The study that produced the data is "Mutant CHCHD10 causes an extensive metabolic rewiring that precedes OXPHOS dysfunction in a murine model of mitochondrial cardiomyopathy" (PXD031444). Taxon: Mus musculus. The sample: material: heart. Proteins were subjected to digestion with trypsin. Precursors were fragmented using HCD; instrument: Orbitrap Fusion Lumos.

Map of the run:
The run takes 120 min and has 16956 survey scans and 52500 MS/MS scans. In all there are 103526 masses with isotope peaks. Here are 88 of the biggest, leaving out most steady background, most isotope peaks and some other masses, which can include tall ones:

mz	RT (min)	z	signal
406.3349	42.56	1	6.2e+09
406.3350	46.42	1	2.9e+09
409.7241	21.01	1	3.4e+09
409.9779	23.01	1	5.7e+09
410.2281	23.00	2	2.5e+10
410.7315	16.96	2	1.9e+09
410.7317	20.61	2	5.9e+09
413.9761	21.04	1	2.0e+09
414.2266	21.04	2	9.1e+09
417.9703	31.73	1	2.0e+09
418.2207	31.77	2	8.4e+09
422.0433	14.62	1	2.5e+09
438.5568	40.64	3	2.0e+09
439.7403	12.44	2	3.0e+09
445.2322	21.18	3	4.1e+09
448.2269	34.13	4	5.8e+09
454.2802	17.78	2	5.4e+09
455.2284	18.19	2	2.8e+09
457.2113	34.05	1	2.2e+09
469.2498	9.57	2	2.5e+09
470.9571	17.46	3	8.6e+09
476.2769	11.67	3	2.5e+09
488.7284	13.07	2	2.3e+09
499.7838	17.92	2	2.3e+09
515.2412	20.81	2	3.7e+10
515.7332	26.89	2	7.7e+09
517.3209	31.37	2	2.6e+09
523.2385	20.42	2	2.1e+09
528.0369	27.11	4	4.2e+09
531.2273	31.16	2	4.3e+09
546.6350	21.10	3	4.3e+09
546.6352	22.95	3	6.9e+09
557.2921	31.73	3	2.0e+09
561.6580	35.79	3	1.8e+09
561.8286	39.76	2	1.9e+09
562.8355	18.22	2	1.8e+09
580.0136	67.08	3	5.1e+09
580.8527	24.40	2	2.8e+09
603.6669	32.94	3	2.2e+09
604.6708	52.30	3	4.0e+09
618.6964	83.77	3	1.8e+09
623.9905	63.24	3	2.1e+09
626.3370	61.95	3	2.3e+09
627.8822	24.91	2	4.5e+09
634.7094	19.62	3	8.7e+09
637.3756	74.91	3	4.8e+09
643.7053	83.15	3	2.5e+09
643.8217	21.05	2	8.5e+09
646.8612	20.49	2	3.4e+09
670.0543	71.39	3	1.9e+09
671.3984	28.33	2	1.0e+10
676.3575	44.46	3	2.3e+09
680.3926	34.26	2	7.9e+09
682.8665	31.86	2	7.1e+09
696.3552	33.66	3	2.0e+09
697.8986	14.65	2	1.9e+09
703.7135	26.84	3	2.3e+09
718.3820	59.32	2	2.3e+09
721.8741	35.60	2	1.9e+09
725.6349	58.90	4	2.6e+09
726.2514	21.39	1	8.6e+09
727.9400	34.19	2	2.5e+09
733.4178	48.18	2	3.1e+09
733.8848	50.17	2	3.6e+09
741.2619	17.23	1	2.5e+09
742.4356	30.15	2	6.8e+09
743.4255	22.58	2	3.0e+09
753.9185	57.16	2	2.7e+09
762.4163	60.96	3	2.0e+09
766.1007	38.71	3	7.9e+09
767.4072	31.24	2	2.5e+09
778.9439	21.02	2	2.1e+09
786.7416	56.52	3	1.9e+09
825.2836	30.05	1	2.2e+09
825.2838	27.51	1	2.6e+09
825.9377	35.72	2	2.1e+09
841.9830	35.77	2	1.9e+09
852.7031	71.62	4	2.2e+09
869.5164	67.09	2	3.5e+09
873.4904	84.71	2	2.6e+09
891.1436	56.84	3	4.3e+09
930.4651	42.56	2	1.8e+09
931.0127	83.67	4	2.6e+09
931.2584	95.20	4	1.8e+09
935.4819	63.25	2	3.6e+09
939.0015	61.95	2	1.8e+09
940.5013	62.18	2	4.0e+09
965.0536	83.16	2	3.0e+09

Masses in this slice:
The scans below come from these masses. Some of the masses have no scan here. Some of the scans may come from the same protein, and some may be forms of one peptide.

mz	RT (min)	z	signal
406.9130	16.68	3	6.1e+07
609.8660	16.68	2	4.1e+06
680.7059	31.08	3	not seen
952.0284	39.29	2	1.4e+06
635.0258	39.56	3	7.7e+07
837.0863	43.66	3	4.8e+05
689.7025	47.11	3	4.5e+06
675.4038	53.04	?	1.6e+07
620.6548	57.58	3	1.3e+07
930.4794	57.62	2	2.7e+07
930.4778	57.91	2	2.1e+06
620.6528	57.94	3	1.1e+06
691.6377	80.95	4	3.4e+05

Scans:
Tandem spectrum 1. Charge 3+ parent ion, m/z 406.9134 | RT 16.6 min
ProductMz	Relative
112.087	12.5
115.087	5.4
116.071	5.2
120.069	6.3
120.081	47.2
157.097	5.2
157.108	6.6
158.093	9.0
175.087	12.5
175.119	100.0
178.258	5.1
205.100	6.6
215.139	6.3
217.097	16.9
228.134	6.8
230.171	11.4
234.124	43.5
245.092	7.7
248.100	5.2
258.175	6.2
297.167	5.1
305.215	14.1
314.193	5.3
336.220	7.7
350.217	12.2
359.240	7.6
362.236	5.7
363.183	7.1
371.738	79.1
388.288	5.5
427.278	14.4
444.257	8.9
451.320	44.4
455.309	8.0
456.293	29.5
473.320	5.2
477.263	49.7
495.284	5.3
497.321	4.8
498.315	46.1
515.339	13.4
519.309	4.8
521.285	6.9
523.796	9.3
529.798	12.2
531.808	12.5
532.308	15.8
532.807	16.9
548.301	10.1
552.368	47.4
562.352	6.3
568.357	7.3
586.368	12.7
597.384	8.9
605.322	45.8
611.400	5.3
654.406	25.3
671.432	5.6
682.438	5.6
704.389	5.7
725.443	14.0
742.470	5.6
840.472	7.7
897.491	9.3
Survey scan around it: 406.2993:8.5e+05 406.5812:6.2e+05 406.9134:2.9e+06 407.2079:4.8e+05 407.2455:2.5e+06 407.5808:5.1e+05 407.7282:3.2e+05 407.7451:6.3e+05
Interpreted peaks: y1 175.119 | y4 515.339 | y4^2 258.175 | y6 671.432 | y6^2 336.220 | y7 742.470 | y7^2 371.738 | b1 362.236 | b2 477.263 | b3 548.301 | b4 605.322 | b5 704.389 | y1-H2O 157.108 | y1-NH3 158.093 | y2-NH3 314.193 | y3-NH3 427.278 | y4-NH3 498.315 | y5-NH3 597.384 | y6-NH3 654.406 | y7-NH3 725.443 | y8-NH3 840.472 | internal-GV 157.097 | internal-AGV 228.134 | Imm-R-NH3 112.087 | whole tag 305.215
Rank 1: [+304.2071]-GDAGVALRR - 0.99
Protein: Tripartite motif-containing protein 72 (Trim72, Q1XH17)

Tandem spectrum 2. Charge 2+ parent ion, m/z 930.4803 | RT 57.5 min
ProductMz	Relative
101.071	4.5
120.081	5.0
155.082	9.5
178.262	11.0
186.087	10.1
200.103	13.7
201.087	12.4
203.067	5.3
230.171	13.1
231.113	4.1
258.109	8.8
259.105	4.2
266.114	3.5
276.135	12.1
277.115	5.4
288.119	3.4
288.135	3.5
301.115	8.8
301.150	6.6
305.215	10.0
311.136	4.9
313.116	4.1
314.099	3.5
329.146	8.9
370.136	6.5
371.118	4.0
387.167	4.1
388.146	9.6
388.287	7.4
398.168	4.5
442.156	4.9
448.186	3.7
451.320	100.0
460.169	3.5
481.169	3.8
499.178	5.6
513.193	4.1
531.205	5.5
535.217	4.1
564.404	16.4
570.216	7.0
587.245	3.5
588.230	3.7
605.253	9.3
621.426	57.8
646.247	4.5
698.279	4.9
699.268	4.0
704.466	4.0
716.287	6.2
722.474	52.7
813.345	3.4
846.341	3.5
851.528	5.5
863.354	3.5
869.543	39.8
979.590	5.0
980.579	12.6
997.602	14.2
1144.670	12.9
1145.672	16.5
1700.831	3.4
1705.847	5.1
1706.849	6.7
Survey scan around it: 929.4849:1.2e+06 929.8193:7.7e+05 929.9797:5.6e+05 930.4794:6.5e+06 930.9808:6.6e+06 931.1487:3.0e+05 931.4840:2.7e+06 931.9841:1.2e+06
Interpreted peaks: y1 451.320 | y2 564.404 | y3 621.426 | y4 722.474 | y5 869.543 | y6 997.602 | y7 1144.670 | b3 200.103 | b4 329.146 | b6 531.205 | b7 588.230 | b8 716.287 | b9 863.354 | y4-H2O 704.466 | y5-H2O 851.528 | y6-H2O 979.590 | y6-NH3 980.579 | b4-H2O 311.136 | b5-H2O 398.168 | b6-H2O 513.193 | b7-H2O 570.216 | b8-H2O 698.279 | a2 101.071 | a4 301.150 | internal-GQ 186.087 | internal-AE 201.087 | internal-SD 203.067 | internal-GAE 258.109 | internal-QF 276.135 | internal-AES 288.119 | internal-DGQ 301.115 | internal-SDGQ 388.146 | internal-DGQF 448.186 | Imm-F 120.081 | whole tag 305.215 | y7 iso1 1145.672
Rank 1: AGAESDGQFQFTGIK[+304.2071] - 0.99
Protein: ATP synthase F(0) complex subunit k, mitochondrial (Atp5mk, Q78IK2)

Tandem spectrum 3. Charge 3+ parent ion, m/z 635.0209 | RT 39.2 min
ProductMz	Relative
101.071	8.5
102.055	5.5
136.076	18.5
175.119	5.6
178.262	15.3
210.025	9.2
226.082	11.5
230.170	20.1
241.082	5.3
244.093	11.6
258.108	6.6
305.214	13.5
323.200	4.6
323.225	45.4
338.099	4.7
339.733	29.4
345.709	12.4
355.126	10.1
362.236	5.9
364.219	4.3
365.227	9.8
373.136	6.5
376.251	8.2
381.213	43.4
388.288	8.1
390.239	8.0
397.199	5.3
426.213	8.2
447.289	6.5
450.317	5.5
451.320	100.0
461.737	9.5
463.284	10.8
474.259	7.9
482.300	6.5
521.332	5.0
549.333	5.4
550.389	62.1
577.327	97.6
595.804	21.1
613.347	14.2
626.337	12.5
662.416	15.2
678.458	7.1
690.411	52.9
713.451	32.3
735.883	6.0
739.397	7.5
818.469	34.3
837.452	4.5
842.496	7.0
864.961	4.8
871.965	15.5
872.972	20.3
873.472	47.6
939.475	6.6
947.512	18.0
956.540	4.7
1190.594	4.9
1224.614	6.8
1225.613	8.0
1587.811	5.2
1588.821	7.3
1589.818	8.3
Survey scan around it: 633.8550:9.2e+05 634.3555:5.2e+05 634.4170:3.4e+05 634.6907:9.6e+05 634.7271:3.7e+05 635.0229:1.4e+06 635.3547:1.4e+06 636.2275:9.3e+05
Interpreted peaks: y1 451.320 | y2 550.389 | y3 713.451 | y4 842.496 | y5 956.540 | b1 362.236 | b2 463.284 | b3 577.327 | b4 690.411 | b5 818.469 | b6 947.512 | b8 1190.594 | a3 549.333 | a4 662.416 | internal-EN-H2O 226.082 | internal-EN 244.093 | internal-QE 258.108 | internal-ENE-H2O 355.126 | internal-ENE 373.136 | Imm-Q 101.071 | Imm-E 102.055 | Imm-Y 136.076 | whole tag 305.214
Rank 1: [+304.2071]-GTNIQENEYVK[+304.2071] - 0.99
Protein: Protein pelota homolog (Pelo, Q80X73)
Further peaks fit a co-eluting peptide: [+304.2071]-AAYEAELGDARK[+304.2071] (3+), giving b2 447.289 | y3 678.458 | b4 739.397 | b6 939.475 | b9 1224.614

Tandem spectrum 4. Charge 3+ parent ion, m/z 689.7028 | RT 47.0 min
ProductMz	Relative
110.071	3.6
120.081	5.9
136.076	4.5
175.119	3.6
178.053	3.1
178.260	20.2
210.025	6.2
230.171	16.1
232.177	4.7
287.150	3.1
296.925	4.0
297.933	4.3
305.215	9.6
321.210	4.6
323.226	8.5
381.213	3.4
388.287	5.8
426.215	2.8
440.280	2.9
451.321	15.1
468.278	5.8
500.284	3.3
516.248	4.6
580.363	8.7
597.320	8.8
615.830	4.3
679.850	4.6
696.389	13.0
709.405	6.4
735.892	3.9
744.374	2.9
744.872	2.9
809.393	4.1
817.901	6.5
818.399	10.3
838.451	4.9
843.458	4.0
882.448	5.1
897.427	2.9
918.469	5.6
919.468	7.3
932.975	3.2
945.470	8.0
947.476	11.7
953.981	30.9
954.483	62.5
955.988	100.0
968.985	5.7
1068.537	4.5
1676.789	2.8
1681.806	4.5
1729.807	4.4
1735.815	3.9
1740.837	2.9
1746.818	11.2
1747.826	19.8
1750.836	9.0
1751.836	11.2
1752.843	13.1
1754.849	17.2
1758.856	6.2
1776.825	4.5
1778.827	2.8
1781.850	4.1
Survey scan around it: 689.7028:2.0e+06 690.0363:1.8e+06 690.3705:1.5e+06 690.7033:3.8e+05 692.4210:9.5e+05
Interpreted peaks: y1 451.321 | y2 580.363 | y3 709.405 | y4 838.451 | y6 1068.537 | y9^2 735.892 | b1 468.278 | b2 597.320 | b3 696.389 | b4 843.458 | b5^2 500.284 | b8^2 679.850 | b9^2 744.374 | a1 440.280 | Imm-F 120.081 | Imm-Y 136.076 | whole tag 305.215 | b9^2 iso1 744.872
Rank 1: [+304.2071]-YEVFRTEEEEK[+304.2071] - 0.99
Protein: Ubiquitin carboxyl-terminal hydrolase isozyme L3 (Uchl3, Q9JKB1) (or a close relative)

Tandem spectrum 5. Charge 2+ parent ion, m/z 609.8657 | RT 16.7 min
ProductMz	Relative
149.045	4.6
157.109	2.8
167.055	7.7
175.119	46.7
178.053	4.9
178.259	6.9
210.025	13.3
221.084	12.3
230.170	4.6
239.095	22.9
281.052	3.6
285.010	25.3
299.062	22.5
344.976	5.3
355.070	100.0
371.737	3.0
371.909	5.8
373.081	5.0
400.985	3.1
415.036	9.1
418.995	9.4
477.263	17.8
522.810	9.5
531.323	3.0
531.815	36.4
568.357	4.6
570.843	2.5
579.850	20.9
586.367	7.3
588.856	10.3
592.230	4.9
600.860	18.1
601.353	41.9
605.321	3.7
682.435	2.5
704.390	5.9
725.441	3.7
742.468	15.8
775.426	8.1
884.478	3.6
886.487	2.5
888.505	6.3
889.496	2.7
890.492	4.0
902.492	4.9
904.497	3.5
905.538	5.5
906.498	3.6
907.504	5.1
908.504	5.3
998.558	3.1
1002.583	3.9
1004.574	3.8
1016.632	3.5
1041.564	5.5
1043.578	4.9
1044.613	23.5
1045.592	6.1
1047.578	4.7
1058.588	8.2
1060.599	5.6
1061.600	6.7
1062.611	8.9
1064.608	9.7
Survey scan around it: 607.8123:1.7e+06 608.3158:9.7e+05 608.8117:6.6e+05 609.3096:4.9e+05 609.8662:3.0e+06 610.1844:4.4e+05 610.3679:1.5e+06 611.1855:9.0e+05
Same neutral mass as scan 1, at another charge and at about the same time. Shared peaks include that scan's b2, b4, b5, y1, y7 and y7^2.
Interpreted peaks: y1 175.119 | y7 742.468 | y7^2 371.737 | b2 477.263 | b4 605.321 | b5 704.390 | b6 775.426 | b7 888.505 | b8 1044.613 | b8^2 522.810 | y1-H2O 157.109 | y7-NH3 725.441 | prec-H2O^2 600.860 | prec-NH3^2 601.353
Rank 1: [+304.2071]-GDAGVALRR - 0.99
Protein: Tripartite motif-containing protein 72 (Trim72, Q1XH17)

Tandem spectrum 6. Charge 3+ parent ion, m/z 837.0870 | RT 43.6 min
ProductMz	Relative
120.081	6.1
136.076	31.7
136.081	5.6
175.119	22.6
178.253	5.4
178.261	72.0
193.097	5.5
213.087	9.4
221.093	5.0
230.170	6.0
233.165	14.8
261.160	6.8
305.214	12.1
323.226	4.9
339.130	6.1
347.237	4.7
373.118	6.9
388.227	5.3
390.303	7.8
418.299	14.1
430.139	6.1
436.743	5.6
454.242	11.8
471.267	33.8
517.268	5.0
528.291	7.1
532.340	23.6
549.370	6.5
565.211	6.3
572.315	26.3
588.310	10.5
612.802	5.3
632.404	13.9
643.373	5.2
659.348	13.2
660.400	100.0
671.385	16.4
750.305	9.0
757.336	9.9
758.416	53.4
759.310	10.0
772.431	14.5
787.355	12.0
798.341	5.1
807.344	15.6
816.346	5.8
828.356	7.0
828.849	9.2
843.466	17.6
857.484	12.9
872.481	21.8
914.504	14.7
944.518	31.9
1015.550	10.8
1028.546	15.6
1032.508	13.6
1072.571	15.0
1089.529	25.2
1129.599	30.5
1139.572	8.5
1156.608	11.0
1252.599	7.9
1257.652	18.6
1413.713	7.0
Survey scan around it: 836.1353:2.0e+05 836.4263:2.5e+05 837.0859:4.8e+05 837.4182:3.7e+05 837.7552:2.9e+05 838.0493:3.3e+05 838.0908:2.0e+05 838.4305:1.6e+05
Interpreted peaks: y1 175.119 | y4 471.267 | y5 572.315 | y6 671.385 | y7 758.416 | y8 857.484 | y9 944.518 | y10 1015.550 | y11 1072.571 | y12 1129.599 | y14 1257.652 | b1 418.299 | b2 532.340 | b3 660.400 | b5 872.481 | b6 1032.508 | b7 1089.529 | b8 1252.599 | y4-NH3 454.242 | b3-NH3 643.373 | a1 390.303 | a3 632.404 | internal-GY-CO 193.097 | internal-PD 213.087 | internal-GY 221.093 | internal-PDC[+57.0215] 373.118 | internal-PDC[+57.0215]G 430.139 | Imm-Y 136.076 | whole tag 305.214
Rank 1: [+304.2071]-LNQPDC[+57.0215]GYGAGGASVSVTPAQR - 0.99
Protein: NLR family member X1 (Nlrx1, Q3TL44)

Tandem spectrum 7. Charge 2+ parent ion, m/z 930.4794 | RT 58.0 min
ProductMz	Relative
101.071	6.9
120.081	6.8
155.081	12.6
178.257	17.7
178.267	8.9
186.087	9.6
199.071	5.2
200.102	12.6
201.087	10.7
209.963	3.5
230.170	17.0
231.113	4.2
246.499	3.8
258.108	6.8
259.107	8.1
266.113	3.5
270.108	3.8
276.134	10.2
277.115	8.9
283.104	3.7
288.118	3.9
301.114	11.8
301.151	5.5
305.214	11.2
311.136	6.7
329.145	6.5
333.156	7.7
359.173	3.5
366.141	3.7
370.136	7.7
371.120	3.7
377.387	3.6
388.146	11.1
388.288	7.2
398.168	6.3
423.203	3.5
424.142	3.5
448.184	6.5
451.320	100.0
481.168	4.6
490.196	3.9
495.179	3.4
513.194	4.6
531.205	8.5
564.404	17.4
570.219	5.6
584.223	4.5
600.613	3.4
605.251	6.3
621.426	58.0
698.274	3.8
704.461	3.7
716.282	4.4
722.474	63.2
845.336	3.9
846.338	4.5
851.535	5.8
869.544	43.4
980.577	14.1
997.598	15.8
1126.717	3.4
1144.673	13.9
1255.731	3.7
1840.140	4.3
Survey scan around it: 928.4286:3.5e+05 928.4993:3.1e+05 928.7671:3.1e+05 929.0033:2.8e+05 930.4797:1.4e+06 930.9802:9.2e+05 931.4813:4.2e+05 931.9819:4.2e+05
The same precursor as scan 2. The peaks in common include scan 2's b8, y1, y2, y3, y4, y5, y6 and y7.
Interpreted peaks: y1 451.320 | y2 564.404 | y3 621.426 | y4 722.474 | y5 869.544 | y6 997.598 | y7 1144.673 | b3 200.102 | b4 329.145 | b6 531.205 | b8 716.282 | y4-H2O 704.461 | y5-H2O 851.535 | y6-NH3 980.577 | b4-H2O 311.136 | b5-H2O 398.168 | b6-H2O 513.194 | b7-H2O 570.219 | b8-H2O 698.274 | b9-H2O 845.336 | a2 101.071 | a4 301.151 | internal-GQ 186.087 | internal-AE 201.087 | internal-GAE 258.108 | internal-AES-H2O 270.108 | internal-QF 276.134 | internal-AES 288.118 | internal-DGQ 301.114 | internal-GQF 333.156 | internal-SDGQ 388.146 | internal-FQF 423.203 | internal-DGQF 448.184 | Imm-F 120.081 | whole tag 305.214
Rank 1: AGAESDGQFQFTGIK[+304.2071] - 0.99
Protein: ATP synthase F(0) complex subunit k, mitochondrial (Atp5mk, Q78IK2)

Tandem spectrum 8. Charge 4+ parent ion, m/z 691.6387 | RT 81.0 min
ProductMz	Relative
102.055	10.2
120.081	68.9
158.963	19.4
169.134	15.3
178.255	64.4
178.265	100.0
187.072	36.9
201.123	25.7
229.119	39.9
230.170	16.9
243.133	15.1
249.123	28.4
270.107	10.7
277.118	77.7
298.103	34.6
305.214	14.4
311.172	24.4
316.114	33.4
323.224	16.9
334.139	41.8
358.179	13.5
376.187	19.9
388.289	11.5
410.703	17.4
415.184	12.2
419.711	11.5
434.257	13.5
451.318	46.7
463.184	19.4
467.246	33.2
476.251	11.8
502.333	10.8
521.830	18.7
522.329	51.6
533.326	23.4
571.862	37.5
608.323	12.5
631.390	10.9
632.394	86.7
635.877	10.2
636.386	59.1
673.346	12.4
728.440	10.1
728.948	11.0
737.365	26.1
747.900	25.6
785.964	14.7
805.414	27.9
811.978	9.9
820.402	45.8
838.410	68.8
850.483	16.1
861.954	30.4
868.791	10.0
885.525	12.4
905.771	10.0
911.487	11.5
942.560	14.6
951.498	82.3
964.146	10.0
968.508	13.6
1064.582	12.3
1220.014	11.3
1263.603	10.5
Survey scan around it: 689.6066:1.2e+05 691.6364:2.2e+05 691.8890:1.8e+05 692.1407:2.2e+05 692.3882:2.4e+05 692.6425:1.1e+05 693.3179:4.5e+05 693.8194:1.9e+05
Interpreted peaks: y1 451.318 | y3^2 522.329 | y4^2 571.862 | y5^2 636.386 | y7^2 728.440 | y8^2 785.964 | y9^2 850.483 | b3 608.323 | b4 737.365 | b5 838.410 | b6 951.498 | b7 1064.582 | b5-H2O 820.402 | internal-EDA-H2O 298.103 | internal-EDA 316.114 | Imm-E 102.055 | whole tag 305.214 | y7^2 iso1 728.948
Rank 1: [+304.2071]-TSDETLLEDAIEVC[+57.0215]K[+304.2071]K[+304.2071] - 0.99
Protein: Ubiquitin carboxyl-terminal hydrolase isozyme L3 (Uchl3, Q9JKB1)

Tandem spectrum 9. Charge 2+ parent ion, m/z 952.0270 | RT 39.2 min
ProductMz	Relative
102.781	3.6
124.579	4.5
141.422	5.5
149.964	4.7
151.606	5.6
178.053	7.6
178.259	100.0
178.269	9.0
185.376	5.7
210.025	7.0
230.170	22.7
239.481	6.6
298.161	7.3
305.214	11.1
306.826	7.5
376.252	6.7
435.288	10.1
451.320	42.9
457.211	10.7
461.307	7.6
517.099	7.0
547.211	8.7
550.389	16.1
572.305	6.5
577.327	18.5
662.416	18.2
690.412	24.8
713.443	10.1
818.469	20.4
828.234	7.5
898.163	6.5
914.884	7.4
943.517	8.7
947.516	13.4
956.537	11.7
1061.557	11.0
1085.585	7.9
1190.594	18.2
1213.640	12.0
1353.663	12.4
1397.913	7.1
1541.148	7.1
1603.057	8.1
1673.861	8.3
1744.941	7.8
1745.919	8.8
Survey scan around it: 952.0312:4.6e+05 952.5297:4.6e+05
The same neutral mass as scan 3, at another charge and at about the same time. The peaks in common include that scan's b3, b4, b5, b6, b8, y1, y2 and y5.
Interpreted peaks: y1 451.320 | y2 550.389 | y5 956.537 | y6 1085.585 | y7 1213.640 | b3 577.327 | b4 690.412 | b5 818.469 | b6 947.516 | b7 1061.557 | b8 1190.594 | b9 1353.663 | a2 435.288 | a4 662.416 | prec-NH3^2 943.517 | whole tag 305.214
Rank 1: [+304.2071]-GTNIQENEYVK[+304.2071] - 0.99
Protein: Protein pelota homolog (Pelo, Q80X73)

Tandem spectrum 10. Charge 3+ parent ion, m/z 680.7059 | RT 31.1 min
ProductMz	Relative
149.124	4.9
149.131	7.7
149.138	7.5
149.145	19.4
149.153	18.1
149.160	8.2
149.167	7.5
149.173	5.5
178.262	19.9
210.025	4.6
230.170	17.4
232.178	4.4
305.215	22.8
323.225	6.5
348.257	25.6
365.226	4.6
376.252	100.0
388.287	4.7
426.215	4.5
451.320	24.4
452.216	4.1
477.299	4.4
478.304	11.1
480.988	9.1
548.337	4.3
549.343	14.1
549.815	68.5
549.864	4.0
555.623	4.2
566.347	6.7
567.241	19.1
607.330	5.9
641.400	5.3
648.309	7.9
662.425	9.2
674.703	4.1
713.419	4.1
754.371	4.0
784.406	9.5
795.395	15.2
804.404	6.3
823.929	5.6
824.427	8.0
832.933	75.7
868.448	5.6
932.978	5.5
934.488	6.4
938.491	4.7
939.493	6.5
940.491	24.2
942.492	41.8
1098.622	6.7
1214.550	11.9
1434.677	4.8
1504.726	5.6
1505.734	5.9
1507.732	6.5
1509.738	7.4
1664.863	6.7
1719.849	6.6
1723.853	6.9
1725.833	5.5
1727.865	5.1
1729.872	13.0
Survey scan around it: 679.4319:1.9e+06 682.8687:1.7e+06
Interpreted peaks: y1 451.320 | y2 566.347 | y3 713.419 | y6 1098.622 | y6^2 549.815 | y7^2 607.330 | y11^2 784.406 | y12 1664.863 | y12^2 832.933 | y12^3 555.623 | b1 376.252 | b4 641.400 | b7 942.492 | b12^2 795.395 | y2-H2O 548.337 | y12-H2O^2 823.929 | y12-NH3^2 824.427 | a1 348.257 | prec-H2O^3 674.703 | internal-PPAGE 452.216 | internal-PPAGED 567.241 | whole tag 305.215
Rank 1: [+304.2071]-APPAGEDTRQFDK[+304.2071] - 0.99
Protein: Tripartite motif-containing protein 72 (Trim72, Q1XH17)

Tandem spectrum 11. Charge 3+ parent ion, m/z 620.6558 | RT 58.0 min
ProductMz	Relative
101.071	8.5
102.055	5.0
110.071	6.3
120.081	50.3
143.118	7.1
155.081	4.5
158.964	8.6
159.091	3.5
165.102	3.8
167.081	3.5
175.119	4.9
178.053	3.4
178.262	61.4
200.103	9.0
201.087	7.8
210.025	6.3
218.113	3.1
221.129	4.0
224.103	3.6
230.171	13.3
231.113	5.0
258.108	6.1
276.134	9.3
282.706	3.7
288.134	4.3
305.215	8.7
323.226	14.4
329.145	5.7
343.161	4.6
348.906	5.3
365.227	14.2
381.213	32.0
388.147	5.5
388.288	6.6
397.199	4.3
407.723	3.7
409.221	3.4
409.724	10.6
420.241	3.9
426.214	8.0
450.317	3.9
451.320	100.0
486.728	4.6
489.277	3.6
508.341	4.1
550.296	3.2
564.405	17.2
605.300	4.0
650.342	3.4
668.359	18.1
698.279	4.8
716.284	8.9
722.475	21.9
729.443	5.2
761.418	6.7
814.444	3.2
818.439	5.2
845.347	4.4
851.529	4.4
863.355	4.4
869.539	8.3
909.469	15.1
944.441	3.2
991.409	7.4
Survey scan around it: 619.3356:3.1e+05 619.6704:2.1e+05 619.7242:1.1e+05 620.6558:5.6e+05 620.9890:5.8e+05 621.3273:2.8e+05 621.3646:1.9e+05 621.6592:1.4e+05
Same neutral mass as scan 2, at another charge. The peaks in common include scan 2's b3, b4, b8, b9, y1, y2, y4 and y5.
Interpreted peaks: y1 451.320 | y2 564.405 | y2^2 282.706 | y4 722.475 | y5 869.539 | b3 200.103 | b4 329.145 | b8 716.284 | b9 863.355 | b10 991.409 | y5-H2O 851.529 | b8-H2O 698.279 | b9-H2O 845.347 | a2 101.071 | internal-AE 201.087 | internal-GAE 258.108 | internal-QF 276.134 | internal-SDGQ 388.147 | Imm-E 102.055 | Imm-F 120.081 | whole tag 305.215
Rank 1: AGAESDGQFQFTGIK[+304.2071] - 0.99
Protein: ATP synthase F(0) complex subunit k, mitochondrial (Atp5mk, Q78IK2)

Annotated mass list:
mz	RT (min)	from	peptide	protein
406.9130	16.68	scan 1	[+304.2071]-GDAGVALRR	Trim72
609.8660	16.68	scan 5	[+304.2071]-GDAGVALRR	Trim72
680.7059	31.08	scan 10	[+304.2071]-APPAGEDTRQFDK[+304.2071]	Trim72
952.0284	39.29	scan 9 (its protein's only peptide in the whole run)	[+304.2071]-GTNIQENEYVK[+304.2071]	Pelo (rests on one peptide)
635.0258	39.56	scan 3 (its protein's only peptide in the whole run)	[+304.2071]-GTNIQENEYVK[+304.2071]	Pelo (rests on one peptide)
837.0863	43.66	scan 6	[+304.2071]-LNQPDC[+57.0215]GYGAGGASVSVTPAQR	Nlrx1
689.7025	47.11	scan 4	[+304.2071]-YEVFRTEEEEK[+304.2071]	Uchl3 (or a close relative)
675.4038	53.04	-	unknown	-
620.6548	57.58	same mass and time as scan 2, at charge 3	AGAESDGQFQFTGIK[+304.2071]	Atp5mk
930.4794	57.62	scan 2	AGAESDGQFQFTGIK[+304.2071]	Atp5mk
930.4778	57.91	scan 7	AGAESDGQFQFTGIK[+304.2071]	Atp5mk
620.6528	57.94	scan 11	AGAESDGQFQFTGIK[+304.2071]	Atp5mk
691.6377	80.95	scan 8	[+304.2071]-TSDETLLEDAIEVC[+57.0215]K[+304.2071]K[+304.2071]	Uchl3

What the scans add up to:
- Scans 1, 5 and 10: 2 peptides of Tripartite motif-containing protein 72 (Trim72, Q1XH17). These scans cover residues 199-207 and 318-330 of its 477 residues.
- Scans 4 and 8: 2 peptides of Ubiquitin carboxyl-terminal hydrolase isozyme L3 (Uchl3, Q9JKB1). These scans cover residues 62-72 and 196-211 of its 230 residues. 1 of the peptides could also come from a close relative.